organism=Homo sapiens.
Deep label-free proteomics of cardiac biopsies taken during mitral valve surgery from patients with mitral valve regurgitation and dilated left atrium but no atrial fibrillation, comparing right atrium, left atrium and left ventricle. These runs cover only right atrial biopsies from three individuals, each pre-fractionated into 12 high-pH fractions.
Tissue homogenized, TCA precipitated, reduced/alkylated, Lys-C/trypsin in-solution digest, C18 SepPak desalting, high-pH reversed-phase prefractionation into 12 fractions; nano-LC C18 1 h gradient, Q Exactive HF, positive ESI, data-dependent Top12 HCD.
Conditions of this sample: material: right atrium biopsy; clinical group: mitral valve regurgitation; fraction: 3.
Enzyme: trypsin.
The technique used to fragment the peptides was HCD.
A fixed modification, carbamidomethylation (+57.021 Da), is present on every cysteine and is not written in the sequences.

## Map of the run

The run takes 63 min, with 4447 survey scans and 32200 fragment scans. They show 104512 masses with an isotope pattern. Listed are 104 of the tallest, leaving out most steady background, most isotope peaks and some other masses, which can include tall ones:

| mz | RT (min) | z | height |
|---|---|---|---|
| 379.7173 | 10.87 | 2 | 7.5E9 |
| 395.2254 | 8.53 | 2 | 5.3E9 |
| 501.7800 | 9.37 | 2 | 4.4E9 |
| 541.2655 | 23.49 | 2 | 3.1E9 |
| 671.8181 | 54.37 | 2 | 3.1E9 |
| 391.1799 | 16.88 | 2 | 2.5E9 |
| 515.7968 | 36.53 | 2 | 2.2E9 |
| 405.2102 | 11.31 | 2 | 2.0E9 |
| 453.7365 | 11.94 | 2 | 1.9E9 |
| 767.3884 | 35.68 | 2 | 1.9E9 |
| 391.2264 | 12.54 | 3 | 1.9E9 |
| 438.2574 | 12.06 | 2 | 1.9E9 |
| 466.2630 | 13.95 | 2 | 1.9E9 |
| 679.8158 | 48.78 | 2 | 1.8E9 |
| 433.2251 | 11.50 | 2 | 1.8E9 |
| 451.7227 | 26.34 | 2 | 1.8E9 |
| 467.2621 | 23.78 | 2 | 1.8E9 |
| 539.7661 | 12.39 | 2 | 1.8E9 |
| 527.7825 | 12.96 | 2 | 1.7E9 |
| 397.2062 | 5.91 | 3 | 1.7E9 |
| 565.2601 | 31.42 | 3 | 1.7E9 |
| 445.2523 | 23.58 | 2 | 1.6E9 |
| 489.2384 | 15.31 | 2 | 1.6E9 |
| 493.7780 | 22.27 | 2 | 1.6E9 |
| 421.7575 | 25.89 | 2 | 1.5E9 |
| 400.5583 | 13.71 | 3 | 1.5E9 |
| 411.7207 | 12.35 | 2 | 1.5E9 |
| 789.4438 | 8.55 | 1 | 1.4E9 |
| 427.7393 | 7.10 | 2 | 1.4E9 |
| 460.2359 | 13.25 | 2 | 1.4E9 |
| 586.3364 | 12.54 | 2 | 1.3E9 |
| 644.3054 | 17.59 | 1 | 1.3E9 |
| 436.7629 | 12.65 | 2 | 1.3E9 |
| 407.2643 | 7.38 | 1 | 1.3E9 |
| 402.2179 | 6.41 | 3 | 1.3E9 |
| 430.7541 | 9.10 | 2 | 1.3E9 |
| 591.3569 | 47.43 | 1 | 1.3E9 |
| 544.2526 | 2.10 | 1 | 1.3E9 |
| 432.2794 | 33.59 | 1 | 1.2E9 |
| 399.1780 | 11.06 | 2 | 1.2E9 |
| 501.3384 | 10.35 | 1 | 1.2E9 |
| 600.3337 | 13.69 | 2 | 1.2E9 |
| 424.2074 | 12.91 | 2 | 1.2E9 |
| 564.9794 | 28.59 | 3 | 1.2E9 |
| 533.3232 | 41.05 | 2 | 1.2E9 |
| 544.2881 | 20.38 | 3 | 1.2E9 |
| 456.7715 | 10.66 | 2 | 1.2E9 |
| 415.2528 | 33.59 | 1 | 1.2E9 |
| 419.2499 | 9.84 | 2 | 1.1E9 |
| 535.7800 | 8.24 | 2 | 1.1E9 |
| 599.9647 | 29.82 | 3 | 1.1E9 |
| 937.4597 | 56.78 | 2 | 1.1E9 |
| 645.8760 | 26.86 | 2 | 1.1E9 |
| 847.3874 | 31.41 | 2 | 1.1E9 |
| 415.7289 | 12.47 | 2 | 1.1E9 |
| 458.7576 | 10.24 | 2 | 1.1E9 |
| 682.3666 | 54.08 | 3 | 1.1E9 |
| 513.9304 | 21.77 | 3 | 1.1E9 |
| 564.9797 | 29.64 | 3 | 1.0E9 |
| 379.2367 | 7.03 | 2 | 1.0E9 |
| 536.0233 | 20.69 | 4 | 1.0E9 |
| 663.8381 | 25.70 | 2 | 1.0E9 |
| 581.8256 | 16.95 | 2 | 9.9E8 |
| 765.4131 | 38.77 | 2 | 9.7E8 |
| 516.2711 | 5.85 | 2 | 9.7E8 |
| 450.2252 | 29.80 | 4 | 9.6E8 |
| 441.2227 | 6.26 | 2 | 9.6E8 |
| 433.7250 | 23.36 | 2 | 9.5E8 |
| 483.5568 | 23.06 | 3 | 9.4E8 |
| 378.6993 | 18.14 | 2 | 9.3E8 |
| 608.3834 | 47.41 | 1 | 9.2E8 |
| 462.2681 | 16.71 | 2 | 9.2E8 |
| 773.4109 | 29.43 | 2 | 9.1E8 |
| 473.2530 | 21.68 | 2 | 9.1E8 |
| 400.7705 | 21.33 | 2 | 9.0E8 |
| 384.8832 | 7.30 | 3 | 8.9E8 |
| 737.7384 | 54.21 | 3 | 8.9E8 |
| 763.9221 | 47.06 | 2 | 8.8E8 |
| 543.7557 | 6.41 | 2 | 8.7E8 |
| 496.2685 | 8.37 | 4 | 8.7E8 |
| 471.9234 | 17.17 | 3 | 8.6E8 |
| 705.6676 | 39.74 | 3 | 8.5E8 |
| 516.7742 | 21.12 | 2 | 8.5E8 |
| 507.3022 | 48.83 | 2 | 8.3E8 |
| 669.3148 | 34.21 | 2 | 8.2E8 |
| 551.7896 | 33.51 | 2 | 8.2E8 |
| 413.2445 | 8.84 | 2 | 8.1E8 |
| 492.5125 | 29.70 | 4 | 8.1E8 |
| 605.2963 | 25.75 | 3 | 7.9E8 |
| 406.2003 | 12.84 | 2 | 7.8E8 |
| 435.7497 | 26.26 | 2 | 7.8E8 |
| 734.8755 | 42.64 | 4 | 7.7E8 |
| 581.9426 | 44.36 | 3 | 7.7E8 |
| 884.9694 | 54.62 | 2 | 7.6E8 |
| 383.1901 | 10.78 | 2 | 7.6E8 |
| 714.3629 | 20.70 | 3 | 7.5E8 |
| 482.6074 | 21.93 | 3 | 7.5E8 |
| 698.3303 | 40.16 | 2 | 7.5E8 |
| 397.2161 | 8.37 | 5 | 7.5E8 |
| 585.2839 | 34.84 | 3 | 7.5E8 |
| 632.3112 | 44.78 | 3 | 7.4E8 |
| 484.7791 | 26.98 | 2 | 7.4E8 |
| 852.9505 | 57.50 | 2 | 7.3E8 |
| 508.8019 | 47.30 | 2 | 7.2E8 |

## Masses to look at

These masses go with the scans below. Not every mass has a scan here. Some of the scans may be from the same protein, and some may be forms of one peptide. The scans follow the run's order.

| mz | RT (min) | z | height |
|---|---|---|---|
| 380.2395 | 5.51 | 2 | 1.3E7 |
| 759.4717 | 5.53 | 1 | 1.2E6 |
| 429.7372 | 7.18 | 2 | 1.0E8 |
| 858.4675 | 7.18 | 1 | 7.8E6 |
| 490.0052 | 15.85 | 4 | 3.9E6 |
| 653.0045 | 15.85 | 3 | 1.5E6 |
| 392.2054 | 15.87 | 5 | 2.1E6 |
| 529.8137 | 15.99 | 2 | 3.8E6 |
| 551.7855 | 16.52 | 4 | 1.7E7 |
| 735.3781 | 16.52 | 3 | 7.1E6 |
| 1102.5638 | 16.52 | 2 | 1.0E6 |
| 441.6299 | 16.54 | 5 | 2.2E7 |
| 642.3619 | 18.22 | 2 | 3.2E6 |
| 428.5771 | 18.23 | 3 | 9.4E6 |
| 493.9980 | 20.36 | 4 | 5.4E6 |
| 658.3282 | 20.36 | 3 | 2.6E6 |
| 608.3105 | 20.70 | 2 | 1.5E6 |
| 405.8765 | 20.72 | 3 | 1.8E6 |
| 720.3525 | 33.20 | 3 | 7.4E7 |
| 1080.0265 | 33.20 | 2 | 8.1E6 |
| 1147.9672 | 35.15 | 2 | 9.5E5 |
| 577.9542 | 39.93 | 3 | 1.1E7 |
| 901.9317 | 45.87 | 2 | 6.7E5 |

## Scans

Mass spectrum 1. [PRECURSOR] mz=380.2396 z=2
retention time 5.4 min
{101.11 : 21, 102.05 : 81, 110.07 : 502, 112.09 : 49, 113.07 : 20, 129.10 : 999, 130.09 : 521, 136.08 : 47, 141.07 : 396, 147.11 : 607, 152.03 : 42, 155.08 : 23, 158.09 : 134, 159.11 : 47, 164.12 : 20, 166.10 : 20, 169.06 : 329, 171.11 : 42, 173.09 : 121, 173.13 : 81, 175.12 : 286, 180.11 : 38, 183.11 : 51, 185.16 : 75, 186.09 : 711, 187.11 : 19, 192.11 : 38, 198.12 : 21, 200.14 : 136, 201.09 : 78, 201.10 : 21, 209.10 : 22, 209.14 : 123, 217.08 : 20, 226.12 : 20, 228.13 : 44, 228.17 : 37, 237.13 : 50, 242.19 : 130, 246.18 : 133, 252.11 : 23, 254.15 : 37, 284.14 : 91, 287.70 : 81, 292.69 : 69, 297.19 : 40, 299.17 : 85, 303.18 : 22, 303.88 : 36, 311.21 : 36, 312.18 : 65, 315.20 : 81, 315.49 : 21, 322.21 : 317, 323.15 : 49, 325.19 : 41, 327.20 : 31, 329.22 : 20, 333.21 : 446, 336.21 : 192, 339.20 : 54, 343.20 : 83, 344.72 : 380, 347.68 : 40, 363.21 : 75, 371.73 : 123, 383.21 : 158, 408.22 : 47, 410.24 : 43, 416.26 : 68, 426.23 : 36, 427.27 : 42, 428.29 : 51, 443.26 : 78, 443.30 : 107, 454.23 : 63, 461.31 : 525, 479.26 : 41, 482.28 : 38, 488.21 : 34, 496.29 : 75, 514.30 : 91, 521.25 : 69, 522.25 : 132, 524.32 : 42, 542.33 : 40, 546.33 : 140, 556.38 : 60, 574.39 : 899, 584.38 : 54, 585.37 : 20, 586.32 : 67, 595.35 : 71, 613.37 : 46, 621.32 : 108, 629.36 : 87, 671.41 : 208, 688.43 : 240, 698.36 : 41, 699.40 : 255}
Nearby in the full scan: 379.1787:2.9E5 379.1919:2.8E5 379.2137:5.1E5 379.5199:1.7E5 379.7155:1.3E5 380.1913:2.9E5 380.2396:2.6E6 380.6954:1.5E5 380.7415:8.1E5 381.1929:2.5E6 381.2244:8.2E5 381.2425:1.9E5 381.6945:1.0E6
What each peak is:
147.11: y1
246.18: y2
333.21: y3
461.31: y4
574.39: y5
287.70: y5++
688.43: y6
344.72: y6++
186.09: b2
299.17: b3
427.27: b4
514.30: b5
613.37: b6
129.10: y1-H2O
130.09: y1-NH3
228.17: y2-H2O
315.20: y3-H2O
443.30: y4-H2O
556.38: y5-H2O
671.41: y6-NH3
336.21: y6-NH3++
169.06: b2-NH3
410.24: b4-NH3
496.29: b5-H2O
595.35: b6-H2O
158.09: a2
585.37: a6
371.73: precursor-NH3++
159.11: int SV-CO
187.11: int SV
200.14: int NL-CO
228.13: int NL
242.19: int LK
311.21: int LKS-H2O
329.22: int LKS
428.29: int LKSV
443.26: int NLKS
101.11: imm K
Peptide matches:
  ANLKSVK (near certain)
From: Troponin I, slow skeletal muscle (TNNI1, P19237)

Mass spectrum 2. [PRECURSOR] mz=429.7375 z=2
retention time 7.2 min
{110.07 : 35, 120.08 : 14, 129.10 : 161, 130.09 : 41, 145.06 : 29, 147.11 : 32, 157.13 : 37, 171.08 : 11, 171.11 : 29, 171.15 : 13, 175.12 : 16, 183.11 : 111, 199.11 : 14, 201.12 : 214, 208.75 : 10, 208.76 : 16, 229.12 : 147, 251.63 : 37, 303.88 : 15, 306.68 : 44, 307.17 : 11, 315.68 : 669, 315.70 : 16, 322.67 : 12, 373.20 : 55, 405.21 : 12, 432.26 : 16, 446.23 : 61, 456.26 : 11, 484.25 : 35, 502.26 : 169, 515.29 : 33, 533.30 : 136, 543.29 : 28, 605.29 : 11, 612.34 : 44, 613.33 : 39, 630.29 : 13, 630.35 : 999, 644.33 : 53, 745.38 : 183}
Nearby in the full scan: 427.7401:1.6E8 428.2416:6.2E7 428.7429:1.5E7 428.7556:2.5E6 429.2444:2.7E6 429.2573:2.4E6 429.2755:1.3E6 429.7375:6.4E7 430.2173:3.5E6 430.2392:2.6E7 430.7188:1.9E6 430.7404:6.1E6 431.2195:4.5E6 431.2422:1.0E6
What each peak is:
147.11: y1
432.26: y3
533.30: y4
630.35: y5
315.68: y5++
745.38: y6
373.20: y6++
229.12: b2
129.10: y1-H2O
130.09: y1-NH3
515.29: y4-H2O
612.34: y5-H2O
613.33: y5-NH3
306.68: y5-H2O++
307.17: y5-NH3++
201.12: a2
171.11: int PT-CO
199.11: int PT
484.25: int PTRE
Peptide matches:
  IDPTREK (very likely)
From: Cytochrome c oxidase assembly factor 3 homolog, mitochondrial (COA3, Q9Y2R0)

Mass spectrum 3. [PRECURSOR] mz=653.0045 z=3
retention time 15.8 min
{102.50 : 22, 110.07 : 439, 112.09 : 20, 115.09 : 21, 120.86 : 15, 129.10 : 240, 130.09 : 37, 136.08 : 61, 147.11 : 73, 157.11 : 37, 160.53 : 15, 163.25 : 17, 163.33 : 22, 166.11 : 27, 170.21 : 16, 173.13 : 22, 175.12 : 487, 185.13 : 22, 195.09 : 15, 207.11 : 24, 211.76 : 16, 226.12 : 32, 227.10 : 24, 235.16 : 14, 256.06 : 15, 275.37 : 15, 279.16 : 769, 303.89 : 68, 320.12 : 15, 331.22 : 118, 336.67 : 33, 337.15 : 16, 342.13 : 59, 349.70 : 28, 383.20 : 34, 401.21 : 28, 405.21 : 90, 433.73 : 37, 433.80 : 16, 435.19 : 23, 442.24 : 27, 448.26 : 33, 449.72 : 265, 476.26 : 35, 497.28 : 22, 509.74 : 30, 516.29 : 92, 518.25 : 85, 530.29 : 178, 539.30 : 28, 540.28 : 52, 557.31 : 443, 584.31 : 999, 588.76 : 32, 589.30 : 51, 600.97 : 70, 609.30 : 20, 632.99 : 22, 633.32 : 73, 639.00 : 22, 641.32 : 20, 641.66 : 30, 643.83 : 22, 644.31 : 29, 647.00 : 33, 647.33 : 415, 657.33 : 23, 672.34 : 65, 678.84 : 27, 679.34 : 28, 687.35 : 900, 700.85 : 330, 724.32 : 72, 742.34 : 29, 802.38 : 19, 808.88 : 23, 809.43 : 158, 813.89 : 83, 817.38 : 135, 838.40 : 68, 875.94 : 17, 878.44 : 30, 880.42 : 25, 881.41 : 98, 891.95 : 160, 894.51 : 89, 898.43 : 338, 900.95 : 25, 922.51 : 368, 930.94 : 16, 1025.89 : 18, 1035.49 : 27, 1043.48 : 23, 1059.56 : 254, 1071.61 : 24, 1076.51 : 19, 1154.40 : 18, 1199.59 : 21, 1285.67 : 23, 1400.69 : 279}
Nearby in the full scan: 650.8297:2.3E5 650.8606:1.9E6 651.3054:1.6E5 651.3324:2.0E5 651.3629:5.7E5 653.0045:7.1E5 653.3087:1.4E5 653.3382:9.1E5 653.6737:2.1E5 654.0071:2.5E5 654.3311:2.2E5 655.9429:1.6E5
What each peak is:
175.12: y1
331.22: y2
166.11: y2++
557.31: y4
279.16: y4++
672.34: y5
336.67: y5++
898.43: y7
449.72: y7++
1035.49: y8
518.25: y8++
687.35: y11++
808.88: y13++
185.13: b2
584.31: b5
809.43: b7
405.21: b7++
922.51: b8
1059.56: b9
530.29: b9++
1285.67: b11
1400.69: b12
700.85: b12++
813.89: b14++
891.95: b15++
157.11: y1-H2O
539.30: y4-H2O
540.28: y4-NH3
880.42: y7-H2O
881.41: y7-NH3
509.74: y8-NH3++
678.84: y11-NH3++
878.44: y14-NH3++
894.51: a8
647.00: precursor-H2O+++
647.33: precursor-NH3+++
226.12: int PQ
227.10: int PE
342.13: int PED
383.20: int PER
476.26: int PQLH
724.32: int PEDPER
110.07: imm H
112.09: imm R-NH3
679.34: y11-NH3++ M+1
Peptide matches:
  LARQDPQLHPEDPERR (near certain)
From: Large ribosomal subunit protein bL28m (MRPL28, Q13084)

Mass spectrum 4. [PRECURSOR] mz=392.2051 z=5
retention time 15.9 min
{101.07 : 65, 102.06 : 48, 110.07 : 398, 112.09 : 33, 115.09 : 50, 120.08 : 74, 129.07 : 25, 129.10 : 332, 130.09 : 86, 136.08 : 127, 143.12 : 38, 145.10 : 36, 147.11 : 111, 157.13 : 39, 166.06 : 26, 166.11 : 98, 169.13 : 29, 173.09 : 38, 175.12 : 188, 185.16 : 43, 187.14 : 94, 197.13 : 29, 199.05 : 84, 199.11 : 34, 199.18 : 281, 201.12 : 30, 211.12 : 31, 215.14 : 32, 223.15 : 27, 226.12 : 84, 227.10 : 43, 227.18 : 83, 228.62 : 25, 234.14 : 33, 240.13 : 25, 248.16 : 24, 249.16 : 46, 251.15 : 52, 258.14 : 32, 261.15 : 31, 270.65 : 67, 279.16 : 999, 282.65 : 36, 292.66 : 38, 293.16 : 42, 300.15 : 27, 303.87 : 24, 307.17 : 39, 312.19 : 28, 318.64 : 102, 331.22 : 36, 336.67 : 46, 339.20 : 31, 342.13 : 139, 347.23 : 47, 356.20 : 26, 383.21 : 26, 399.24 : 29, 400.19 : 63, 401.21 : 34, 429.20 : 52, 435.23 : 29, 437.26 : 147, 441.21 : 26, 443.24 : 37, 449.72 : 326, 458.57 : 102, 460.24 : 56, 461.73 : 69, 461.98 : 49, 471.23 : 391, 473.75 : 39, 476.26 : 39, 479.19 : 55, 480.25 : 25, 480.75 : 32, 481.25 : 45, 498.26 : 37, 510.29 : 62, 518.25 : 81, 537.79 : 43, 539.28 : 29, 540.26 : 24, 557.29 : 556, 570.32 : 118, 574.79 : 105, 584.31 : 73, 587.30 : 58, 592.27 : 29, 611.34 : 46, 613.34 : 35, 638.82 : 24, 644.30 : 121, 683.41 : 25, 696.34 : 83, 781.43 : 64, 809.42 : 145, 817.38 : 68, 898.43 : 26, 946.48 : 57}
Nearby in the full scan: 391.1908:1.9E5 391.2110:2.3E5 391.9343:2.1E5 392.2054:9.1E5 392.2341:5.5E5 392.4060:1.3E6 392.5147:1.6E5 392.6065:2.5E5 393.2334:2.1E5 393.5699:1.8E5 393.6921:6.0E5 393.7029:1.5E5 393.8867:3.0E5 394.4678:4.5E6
The same neutral mass as scan 3, in a different charge state and at about the same time. Recurring here: that scan's y1, y2, y2++, y4++, y5++, y7, y7++ and y8++.
What each peak is:
175.12: y1
331.22: y2
166.11: y2++
279.16: y4++
336.67: y5++
898.43: y7
449.72: y7++
300.15: y7+++
518.25: y8++
574.79: y9++
638.82: y10++
458.57: y11+++
584.31: b5
292.66: b5++
809.42: b7
443.24: y3-NH3
270.65: y4-NH3++
441.21: y7-NH3++
157.13: a2
781.43: a7
339.20: int PQL
342.13: int PED
356.20: int ARQ
383.21: int PER
400.19: int RQD
471.23: int ARQD
476.26: int PQLH
479.19: int HPED
101.07: imm Q
102.06: imm E
110.07: imm H
112.09: imm R-NH3
Peptide matches:
  LARQDPQLHPEDPERR (near certain)
From: Large ribosomal subunit protein bL28m (MRPL28, Q13084)

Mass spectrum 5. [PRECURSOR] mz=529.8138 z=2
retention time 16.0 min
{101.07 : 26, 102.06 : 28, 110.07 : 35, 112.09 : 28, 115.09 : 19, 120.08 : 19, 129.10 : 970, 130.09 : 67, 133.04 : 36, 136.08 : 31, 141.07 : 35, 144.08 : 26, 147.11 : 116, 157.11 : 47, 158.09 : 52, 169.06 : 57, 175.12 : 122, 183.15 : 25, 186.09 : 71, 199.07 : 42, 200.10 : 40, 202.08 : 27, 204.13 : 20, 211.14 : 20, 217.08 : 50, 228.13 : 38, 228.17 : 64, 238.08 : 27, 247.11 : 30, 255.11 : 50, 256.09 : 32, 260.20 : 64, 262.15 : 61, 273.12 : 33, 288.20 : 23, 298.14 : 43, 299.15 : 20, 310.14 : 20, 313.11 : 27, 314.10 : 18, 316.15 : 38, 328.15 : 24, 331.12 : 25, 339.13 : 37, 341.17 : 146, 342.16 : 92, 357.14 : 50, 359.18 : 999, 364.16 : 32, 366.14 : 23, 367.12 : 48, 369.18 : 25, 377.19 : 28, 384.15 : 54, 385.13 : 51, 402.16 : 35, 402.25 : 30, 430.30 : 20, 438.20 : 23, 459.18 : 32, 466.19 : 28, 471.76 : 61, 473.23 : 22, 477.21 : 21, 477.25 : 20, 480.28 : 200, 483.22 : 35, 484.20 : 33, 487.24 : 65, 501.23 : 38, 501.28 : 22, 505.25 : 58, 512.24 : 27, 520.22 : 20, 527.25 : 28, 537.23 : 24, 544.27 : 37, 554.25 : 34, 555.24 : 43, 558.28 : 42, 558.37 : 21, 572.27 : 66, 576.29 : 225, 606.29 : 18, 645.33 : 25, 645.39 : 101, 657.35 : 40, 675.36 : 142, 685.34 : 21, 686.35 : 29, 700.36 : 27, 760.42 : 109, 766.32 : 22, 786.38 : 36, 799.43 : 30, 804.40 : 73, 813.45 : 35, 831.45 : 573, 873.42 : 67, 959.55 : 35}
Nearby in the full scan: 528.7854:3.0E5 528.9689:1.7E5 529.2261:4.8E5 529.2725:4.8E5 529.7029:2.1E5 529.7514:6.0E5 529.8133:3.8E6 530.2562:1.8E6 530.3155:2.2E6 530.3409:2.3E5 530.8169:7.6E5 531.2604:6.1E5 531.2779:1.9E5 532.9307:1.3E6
What each peak is:
147.11: y1
260.20: y2
430.30: y4
645.39: y6
760.42: y7
831.45: y8
959.55: y9
480.28: y9++
228.17: b2
686.35: b7
799.43: b8
129.10: y1-H2O
130.09: y1-NH3
813.45: y8-H2O
471.76: y9-NH3++
211.14: b2-NH3
255.11: int TNG-H2O
273.12: int TNG
313.11: int DTN-H2O
331.12: int DTN
402.16: int ADTN
Peptide matches:
  VKADTNGIIK (near certain)
From: ATP-dependent RNA helicase DDX19A (DDX19A, Q9NUU7)

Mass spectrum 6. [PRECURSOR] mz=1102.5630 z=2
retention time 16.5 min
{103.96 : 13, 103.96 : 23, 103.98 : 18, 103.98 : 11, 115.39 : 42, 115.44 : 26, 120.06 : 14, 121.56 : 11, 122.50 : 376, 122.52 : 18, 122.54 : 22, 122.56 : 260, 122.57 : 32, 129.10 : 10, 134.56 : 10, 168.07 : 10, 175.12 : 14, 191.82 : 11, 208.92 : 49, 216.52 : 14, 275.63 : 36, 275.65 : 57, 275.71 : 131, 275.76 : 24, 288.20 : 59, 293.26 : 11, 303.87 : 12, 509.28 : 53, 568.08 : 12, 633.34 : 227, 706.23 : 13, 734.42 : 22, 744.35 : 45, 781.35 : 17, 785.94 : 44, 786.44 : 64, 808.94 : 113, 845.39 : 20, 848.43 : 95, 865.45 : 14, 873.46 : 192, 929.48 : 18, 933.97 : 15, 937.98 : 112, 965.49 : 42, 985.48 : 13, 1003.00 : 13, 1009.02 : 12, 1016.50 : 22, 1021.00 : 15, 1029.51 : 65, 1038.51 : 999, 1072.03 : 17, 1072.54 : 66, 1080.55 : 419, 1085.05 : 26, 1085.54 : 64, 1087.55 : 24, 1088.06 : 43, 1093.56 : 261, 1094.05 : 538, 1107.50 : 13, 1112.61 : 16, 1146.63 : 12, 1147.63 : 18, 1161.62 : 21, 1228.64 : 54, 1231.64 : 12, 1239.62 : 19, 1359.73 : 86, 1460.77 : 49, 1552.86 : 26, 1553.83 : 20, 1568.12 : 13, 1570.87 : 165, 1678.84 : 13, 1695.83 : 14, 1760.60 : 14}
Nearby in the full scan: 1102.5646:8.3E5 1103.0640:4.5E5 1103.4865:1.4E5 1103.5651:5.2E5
What each peak is:
509.28: y5
965.49: y8
1161.62: y10
1359.73: y12
1460.77: y13
808.94: y14++
873.46: y15++
937.98: y16++
744.35: b6
845.39: b7
1239.62: b11
1695.83: b14
848.43: b14++
1029.51: b18++
129.10: y1-H2O
985.48: b17-NH3++
1021.00: b18-NH3++
1093.56: precursor-H2O++
1094.05: precursor-NH3++
Peptide matches:
  SLEEERTPTPVHYRPHGAK (near certain)
From: Large ribosomal subunit protein bL28m (MRPL28, Q13084)

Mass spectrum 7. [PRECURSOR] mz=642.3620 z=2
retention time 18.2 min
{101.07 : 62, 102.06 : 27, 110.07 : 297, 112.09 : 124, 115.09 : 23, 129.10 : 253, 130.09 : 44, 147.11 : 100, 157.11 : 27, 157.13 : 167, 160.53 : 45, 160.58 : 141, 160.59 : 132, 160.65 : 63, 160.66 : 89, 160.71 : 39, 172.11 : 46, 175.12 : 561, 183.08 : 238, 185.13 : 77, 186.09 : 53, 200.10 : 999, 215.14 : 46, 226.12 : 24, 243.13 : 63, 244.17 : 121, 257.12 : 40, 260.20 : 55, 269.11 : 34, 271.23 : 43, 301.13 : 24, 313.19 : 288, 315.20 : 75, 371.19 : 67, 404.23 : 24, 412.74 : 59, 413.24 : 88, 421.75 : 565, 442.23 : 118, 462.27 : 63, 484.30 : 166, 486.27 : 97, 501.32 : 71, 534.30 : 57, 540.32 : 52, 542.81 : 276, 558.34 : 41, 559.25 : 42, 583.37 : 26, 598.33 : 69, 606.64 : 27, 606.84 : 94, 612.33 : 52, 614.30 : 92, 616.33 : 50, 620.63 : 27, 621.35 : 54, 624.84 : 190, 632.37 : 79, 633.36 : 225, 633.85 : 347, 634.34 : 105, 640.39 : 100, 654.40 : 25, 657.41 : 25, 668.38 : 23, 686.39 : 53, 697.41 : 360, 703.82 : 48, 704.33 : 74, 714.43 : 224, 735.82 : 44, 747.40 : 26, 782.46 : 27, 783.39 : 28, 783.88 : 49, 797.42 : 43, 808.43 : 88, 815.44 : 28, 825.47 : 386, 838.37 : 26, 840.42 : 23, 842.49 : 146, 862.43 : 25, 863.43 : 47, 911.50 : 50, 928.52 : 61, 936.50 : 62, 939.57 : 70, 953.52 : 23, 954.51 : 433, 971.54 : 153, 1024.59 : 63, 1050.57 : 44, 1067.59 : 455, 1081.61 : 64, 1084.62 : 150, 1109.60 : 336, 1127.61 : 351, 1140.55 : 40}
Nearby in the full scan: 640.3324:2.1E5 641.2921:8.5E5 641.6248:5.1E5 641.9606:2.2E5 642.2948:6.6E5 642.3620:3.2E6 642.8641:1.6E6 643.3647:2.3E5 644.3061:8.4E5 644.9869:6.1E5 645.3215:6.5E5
What each peak is:
175.12: y1
501.32: y4
657.41: y6
714.43: y7
842.49: y8
421.75: y8++
971.54: y9
486.27: y9++
1084.62: y10
542.81: y10++
606.84: y11++
200.10: b2
313.19: b3
442.23: b4
840.42: b9
1109.60: b11
157.11: y1-H2O
484.30: y4-NH3
583.37: y5-NH3
640.39: y6-NH3
697.41: y7-NH3
825.47: y8-NH3
413.24: y8-NH3++
954.51: y9-NH3
1067.59: y10-NH3
534.30: y10-NH3++
598.33: y11-NH3++
183.08: b2-NH3
172.11: a2
1081.61: a11
633.36: precursor-H2O++
633.85: precursor-NH3++
186.09: int QG
215.14: int LE-CO
243.13: int LE
371.19: int QLE
101.07: imm Q
102.06: imm E
112.09: imm R-NH3
Peptide matches:
  AQLEQGGVGIRR (near certain)
From: Coiled-coil and C2 domain-containing protein 1A (CC2D1A, Q6P1N0)
Probable co-eluting peptide: AIMHHEGHM(+15.99)DDGISLSR [z=3] - b2 185.13, y4 462.27, y6 632.37, y7 747.40, y8 862.43

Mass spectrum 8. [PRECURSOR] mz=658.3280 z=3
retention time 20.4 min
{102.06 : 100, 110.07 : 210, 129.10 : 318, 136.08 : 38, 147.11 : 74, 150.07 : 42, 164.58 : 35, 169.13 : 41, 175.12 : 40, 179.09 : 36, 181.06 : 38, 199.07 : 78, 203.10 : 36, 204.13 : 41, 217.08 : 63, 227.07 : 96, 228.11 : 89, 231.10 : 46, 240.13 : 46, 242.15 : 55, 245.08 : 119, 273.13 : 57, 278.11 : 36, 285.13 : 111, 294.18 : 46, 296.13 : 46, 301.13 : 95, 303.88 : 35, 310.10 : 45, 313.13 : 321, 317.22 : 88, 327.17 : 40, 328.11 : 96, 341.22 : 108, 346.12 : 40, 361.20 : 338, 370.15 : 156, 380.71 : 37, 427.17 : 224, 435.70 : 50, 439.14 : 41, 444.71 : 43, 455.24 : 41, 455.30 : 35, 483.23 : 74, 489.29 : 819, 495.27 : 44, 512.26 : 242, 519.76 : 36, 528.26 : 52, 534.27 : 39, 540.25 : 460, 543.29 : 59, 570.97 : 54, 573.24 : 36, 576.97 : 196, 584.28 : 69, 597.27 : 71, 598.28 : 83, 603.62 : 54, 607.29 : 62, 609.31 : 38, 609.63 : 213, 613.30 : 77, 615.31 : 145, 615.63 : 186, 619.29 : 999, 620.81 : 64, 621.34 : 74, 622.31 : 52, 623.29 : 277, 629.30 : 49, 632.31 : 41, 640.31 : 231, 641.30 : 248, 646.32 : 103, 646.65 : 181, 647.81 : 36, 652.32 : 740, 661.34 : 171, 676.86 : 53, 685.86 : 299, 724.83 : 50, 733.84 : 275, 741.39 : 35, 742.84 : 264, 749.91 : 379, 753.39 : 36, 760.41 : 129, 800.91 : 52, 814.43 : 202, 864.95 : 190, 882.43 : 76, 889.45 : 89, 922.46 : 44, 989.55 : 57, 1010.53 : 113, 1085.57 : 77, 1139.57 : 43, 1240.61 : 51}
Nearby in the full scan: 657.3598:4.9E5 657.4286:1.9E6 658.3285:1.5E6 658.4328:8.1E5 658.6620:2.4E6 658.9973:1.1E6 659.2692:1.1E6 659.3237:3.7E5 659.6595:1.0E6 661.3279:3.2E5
What each peak is:
147.11: y1
489.29: y3
661.34: y5
760.41: y6
380.71: y6++
889.45: y7
1085.57: y9
543.29: y9++
621.34: y10++
685.86: y11++
749.91: y12++
814.43: y13++
864.95: y14++
576.97: y14+++
922.46: y15++
615.31: y15+++
245.08: b2
346.12: b3
444.71: b7++
607.29: b10++
742.84: b13++
129.10: y1-H2O
676.86: y11-H2O++
741.39: y12-NH3++
227.07: b2-H2O
328.11: b3-H2O
435.70: b7-H2O++
598.28: b10-H2O++
647.81: b11-H2O++
733.84: b13-H2O++
102.06: a1
217.08: a2
652.32: precursor-H2O+++
Peptide matches:
  EDTEKERPVEVGDWRK (near certain)
From: Troponin I, slow skeletal muscle (TNNI1, P19237)

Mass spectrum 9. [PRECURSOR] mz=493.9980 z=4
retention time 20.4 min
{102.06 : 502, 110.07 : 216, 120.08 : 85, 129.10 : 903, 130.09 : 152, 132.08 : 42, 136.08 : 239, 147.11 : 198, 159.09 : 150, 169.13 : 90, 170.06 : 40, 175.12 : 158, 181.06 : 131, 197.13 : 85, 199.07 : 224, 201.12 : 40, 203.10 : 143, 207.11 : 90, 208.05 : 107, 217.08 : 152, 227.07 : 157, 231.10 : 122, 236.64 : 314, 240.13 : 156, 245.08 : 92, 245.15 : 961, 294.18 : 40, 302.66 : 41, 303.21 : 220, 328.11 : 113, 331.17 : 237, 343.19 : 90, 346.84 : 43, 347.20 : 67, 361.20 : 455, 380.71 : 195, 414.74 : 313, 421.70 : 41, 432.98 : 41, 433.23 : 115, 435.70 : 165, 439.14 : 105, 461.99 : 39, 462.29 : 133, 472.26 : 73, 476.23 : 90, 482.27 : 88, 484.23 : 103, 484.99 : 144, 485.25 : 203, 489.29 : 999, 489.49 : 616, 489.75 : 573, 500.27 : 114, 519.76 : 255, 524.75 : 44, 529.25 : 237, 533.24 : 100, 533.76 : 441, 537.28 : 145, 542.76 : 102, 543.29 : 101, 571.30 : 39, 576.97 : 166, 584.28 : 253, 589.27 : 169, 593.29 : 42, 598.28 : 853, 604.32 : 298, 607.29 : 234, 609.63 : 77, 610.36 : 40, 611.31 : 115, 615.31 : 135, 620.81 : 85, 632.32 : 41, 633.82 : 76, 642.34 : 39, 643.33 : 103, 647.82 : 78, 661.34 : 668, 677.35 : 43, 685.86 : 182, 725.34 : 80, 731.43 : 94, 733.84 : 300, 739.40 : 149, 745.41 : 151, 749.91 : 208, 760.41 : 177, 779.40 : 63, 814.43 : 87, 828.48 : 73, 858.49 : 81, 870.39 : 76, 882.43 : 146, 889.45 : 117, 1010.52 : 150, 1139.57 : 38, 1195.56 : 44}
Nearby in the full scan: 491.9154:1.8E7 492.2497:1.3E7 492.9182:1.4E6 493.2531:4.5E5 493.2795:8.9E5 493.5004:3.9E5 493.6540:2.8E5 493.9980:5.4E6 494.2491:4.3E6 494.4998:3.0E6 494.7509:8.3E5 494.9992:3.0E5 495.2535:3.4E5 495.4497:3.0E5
Same neutral mass as scan 8, in a different charge state and at about the same time. The peaks in common include that scan's y6++, y7, y9++, y11++, y12++, y13++, y14+++ and y15+++.
What each peak is:
147.11: y1
303.21: y2
489.29: y3
245.15: y3++
604.32: y4
302.66: y4++
661.34: y5
331.17: y5++
760.41: y6
380.71: y6++
889.45: y7
543.29: y9++
685.86: y11++
749.91: y12++
500.27: y12+++
814.43: y13++
576.97: y14+++
432.98: y14++++
615.31: y15+++
245.08: b2
542.76: b9++
607.29: b10++
609.63: b15+++
129.10: y1-H2O
130.09: y1-NH3
472.26: y3-NH3
236.64: y3-NH3++
643.33: y5-H2O
677.35: y11-NH3++
227.07: b2-H2O
328.11: b3-H2O
870.39: b7-H2O
435.70: b7-H2O++
484.23: b8-H2O++
533.76: b9-H2O++
1195.56: b10-H2O
598.28: b10-H2O++
647.82: b11-H2O++
733.84: b13-H2O++
102.06: a1
217.08: a2
489.49: precursor-H2O++++
489.75: precursor-NH3++++
169.13: int PV-CO
197.13: int PV
203.10: int TE-CO
231.10: int TE
343.19: int WR
482.27: int ERPV
159.09: imm W
Peptide matches:
  EDTEKERPVEVGDWRK (near certain)
From: Troponin I, slow skeletal muscle (TNNI1, P19237)

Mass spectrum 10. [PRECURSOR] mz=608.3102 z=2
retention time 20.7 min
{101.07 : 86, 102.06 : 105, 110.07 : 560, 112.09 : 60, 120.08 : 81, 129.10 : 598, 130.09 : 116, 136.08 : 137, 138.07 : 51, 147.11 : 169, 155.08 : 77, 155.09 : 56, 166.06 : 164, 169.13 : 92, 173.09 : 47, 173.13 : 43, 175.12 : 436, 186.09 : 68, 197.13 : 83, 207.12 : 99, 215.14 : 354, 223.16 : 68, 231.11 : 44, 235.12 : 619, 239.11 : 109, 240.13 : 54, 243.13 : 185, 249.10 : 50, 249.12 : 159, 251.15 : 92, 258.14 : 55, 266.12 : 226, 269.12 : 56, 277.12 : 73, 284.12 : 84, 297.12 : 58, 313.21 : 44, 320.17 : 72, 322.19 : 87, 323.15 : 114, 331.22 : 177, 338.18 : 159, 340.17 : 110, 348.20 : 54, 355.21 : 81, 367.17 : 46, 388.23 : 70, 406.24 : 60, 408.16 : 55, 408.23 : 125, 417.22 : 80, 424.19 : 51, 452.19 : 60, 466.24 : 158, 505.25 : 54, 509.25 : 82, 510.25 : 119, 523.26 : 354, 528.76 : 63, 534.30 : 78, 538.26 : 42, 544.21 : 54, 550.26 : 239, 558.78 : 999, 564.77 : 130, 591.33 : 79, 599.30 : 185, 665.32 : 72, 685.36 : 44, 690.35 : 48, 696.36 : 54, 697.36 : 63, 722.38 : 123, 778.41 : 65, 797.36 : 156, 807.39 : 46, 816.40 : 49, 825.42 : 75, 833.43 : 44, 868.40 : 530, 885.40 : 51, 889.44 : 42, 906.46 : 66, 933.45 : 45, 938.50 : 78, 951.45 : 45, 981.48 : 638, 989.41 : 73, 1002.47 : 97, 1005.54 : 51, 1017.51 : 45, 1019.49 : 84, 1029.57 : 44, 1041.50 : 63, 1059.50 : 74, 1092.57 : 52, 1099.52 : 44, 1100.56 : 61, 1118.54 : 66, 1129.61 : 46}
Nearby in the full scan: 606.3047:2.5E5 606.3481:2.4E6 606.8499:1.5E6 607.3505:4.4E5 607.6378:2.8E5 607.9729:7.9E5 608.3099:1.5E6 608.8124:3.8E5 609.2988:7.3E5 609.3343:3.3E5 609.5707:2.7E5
What each peak is:
175.12: y1
331.22: y2
833.43: y6
417.22: y6++
1019.49: y8
510.25: y8++
558.78: y9++
197.13: b2
885.40: b8
1041.50: b9
313.21: y2-H2O
685.36: y5-NH3
816.40: y6-NH3
1002.47: y8-NH3
1099.52: y9-NH3
550.26: y9-NH3++
169.13: a2
284.12: int PGE
544.21: int PGEME
102.06: imm E
112.09: imm R-NH3
Peptide matches:
  VPGEMEIERR (near certain)
From: Cytoglobin (CYGB, Q8WWM9)

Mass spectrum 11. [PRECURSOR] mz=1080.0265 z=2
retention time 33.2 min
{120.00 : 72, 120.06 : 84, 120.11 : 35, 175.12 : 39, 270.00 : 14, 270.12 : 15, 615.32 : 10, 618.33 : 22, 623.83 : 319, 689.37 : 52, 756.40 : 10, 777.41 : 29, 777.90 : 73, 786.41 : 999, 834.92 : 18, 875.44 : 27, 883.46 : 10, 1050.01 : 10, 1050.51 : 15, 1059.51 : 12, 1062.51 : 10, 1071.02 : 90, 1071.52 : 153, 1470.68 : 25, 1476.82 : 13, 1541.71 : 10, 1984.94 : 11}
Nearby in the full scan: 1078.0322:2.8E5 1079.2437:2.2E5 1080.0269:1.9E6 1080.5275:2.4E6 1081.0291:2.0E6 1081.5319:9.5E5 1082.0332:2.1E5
What each peak is:
175.12: y1
618.33: y5
689.37: y6
875.44: y8
623.83: y11++
786.41: y14++
1470.68: b15
1541.71: b16
1984.94: b20
615.32: y11-NH3++
777.41: y14-H2O++
777.90: y14-NH3++
834.92: y15-H2O++
1071.02: precursor-H2O++
1071.52: precursor-NH3++
Peptide matches:
  (+42.01)-ASSGAGDPLDSKRGEAPFAQR (very likely)
From: Cytochrome c oxidase assembly factor 3 homolog, mitochondrial (COA3, Q9Y2R0)

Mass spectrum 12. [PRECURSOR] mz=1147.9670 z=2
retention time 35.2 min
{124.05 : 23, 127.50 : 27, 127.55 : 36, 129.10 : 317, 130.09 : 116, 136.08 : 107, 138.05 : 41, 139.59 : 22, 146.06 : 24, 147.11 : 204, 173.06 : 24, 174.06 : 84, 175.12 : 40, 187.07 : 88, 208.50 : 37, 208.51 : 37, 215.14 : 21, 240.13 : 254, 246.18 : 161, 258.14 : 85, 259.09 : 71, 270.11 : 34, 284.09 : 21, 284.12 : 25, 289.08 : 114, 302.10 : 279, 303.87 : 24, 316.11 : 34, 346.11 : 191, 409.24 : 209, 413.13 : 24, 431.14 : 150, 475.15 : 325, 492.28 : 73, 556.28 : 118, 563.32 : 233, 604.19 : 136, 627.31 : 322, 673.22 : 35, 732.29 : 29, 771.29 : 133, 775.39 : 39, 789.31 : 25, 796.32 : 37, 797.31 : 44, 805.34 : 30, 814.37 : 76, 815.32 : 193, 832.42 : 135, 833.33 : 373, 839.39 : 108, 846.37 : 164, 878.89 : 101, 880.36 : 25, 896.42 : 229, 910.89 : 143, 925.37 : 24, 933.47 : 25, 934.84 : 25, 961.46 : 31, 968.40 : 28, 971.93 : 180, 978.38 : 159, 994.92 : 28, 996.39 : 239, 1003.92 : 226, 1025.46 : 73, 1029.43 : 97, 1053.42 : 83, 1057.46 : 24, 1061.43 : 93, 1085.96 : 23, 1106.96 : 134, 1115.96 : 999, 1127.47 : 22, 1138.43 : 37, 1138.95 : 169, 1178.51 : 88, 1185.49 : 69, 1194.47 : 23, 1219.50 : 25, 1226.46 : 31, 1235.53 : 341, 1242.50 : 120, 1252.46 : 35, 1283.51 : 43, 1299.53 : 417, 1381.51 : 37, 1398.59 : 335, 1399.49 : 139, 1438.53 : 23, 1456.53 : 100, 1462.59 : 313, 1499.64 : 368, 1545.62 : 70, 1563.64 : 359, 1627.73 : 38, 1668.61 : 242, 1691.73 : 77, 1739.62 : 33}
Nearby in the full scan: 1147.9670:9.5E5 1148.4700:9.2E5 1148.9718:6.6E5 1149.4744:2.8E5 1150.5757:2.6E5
What each peak is:
147.11: y1
246.18: y2
409.24: y3
556.28: y4
627.31: y5
839.39: y7
896.42: y8
1025.46: y9
1185.49: y10
1242.50: y11
1299.53: y12
1462.59: y13
1563.64: y14
1691.73: y15
846.37: y15++
910.89: y16++
1003.92: y18++
1061.43: y19++
174.06: b1
289.08: b2
346.11: b3
475.15: b4
604.19: b5
732.29: b6
833.33: b7
996.39: b8
1053.42: b9
1456.53: b13
1668.61: b15
129.10: y1-H2O
130.09: y1-NH3
492.28: y4-CH4SO
563.32: y5-CH4SO
775.39: y7-CH4SO
832.42: y8-CH4SO
961.46: y9-CH4SO
1178.51: y11-CH4SO
1235.53: y12-CH4SO
1398.59: y13-CH4SO
1499.64: y14-CH4SO
1545.62: y14-H2O
1627.73: y15-CH4SO
814.37: y15-CH4SO++
878.89: y16-CH4SO++
971.93: y18-CH4SO++
994.92: y18-H2O++
1029.43: y19-CH4SO++
815.32: b7-H2O
978.38: b8-H2O
1252.46: b11-H2O
1381.51: b12-H2O
934.84: b17-H2O++
146.06: a1
805.34: a7
968.40: a8
1115.96: precursor-CH4SO++
1138.95: precursor-H2O++
173.06: int DG
187.07: int GE
240.13: int EK-H2O
258.14: int EK
259.09: int EE
270.11: int GPD
284.09: int DGE-H2O
284.12: int EGP
302.10: int DGE
316.11: int GEE
431.14: int DGEE
136.08: imm Y
Peptide matches:
  (+42.01)-MDGEEKTYGGCEGPDAM(+15.99)YVK (near certain)
From: Elongin-C (ELOC, Q15369)

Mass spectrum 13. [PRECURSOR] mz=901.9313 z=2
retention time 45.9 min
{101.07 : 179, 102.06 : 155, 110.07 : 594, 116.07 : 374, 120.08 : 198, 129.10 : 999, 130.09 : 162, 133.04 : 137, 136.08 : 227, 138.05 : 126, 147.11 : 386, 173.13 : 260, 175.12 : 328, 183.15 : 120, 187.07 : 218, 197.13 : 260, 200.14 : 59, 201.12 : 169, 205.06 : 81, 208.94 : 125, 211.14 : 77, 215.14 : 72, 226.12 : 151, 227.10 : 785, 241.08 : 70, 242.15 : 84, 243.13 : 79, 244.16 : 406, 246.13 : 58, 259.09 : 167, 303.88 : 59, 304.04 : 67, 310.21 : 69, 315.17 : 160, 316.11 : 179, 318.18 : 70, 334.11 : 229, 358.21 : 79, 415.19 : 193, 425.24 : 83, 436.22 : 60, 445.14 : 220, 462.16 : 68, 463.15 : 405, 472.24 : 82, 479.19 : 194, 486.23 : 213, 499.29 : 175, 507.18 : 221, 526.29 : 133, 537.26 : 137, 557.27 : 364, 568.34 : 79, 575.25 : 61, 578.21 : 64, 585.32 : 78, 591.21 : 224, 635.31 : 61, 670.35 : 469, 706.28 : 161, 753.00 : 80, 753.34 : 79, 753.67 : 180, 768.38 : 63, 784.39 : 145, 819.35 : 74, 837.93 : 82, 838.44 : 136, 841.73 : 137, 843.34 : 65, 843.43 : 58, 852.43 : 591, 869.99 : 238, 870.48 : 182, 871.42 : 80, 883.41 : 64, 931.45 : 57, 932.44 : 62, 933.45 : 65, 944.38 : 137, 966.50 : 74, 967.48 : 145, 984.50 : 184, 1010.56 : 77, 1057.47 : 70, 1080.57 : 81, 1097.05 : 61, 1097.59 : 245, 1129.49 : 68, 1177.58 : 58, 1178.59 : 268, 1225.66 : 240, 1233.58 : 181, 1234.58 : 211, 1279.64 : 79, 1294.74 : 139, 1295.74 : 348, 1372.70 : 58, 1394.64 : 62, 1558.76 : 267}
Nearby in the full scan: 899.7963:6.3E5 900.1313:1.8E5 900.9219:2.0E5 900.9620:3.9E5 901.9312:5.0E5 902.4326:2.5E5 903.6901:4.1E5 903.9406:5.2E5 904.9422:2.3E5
What each peak is:
116.07: y1
578.21: y5
706.28: y6
819.35: y7
932.44: y8
415.19: b4
486.23: b5
557.27: b6
670.35: b7
784.39: b8
871.42: b9
436.22: b9++
984.50: b10
1097.59: b11
1225.66: b12
1372.70: b13
1558.76: b15
227.10: y2-H2O
966.50: b10-H2O
967.48: b10-NH3
1080.57: b11-NH3
843.43: a9
315.17: int KDA
316.11: int GEE
334.11: int M(+15.99)GE
462.16: int QM(+15.99)GE
463.15: int M(+15.99)GEE
101.07: imm Q
102.06: imm E
933.45: y8 M+1
Peptide matches:
  GNKDAAINSLLQM(+15.99)GEEP (near certain)
From: Toll-interacting protein (TOLLIP, Q9H0E2)

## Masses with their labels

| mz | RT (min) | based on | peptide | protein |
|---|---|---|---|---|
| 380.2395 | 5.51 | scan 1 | ANLKSVK | TNNI1 |
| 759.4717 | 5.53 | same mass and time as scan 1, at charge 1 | ANLKSVK | TNNI1 |
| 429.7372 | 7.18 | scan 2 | IDPTREK | COA3 |
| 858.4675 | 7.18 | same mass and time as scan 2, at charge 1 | IDPTREK | COA3 |
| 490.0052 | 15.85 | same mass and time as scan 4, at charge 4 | LARQDPQLHPEDPERR | MRPL28 |
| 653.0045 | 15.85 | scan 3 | LARQDPQLHPEDPERR | MRPL28 |
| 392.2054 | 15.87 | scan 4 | LARQDPQLHPEDPERR | MRPL28 |
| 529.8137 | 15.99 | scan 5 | VKADTNGIIK | DDX19A |
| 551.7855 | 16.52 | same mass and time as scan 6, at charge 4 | SLEEERTPTPVHYRPHGAK | MRPL28 |
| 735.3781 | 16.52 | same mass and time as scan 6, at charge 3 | SLEEERTPTPVHYRPHGAK | MRPL28 |
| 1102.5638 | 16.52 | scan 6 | SLEEERTPTPVHYRPHGAK | MRPL28 |
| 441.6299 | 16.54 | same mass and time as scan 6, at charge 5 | SLEEERTPTPVHYRPHGAK | MRPL28 |
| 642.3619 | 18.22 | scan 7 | AQLEQGGVGIRR | CC2D1A |
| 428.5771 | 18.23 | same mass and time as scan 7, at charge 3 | AQLEQGGVGIRR | CC2D1A |
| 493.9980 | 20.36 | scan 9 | EDTEKERPVEVGDWRK | TNNI1 |
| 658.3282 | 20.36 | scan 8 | EDTEKERPVEVGDWRK | TNNI1 |
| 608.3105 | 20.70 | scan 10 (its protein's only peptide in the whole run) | VPGEMEIERR | CYGB (rests on one peptide) |
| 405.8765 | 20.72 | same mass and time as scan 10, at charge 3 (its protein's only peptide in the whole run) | VPGEMEIERR | CYGB (rests on one peptide) |
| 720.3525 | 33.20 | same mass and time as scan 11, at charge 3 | (+42.01)-ASSGAGDPLDSKRGEAPFAQR | COA3 |
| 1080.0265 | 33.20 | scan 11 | (+42.01)-ASSGAGDPLDSKRGEAPFAQR | COA3 |
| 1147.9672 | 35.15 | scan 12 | (+42.01)-MDGEEKTYGGCEGPDAM(+15.99)YVK | ELOC |
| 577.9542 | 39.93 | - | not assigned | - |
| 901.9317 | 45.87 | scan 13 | GNKDAAINSLLQM(+15.99)GEEP | TOLLIP |

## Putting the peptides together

- Scans 1, 8 and 9: 2 peptides of Troponin I, slow skeletal muscle (TNNI1, P19237). These scans cover residues 140-146 and 148-163 of its 187 residues.
- Scans 2 and 11: 2 peptides of Cytochrome c oxidase assembly factor 3 homolog, mitochondrial (COA3, Q9Y2R0). These scans cover residues 2-29 of its 106 residues.
- Scans 3, 4 and 6: 2 peptides of Large ribosomal subunit protein bL28m (MRPL28, Q13084). These scans cover residues 31-49 and 169-184 of its 256 residues.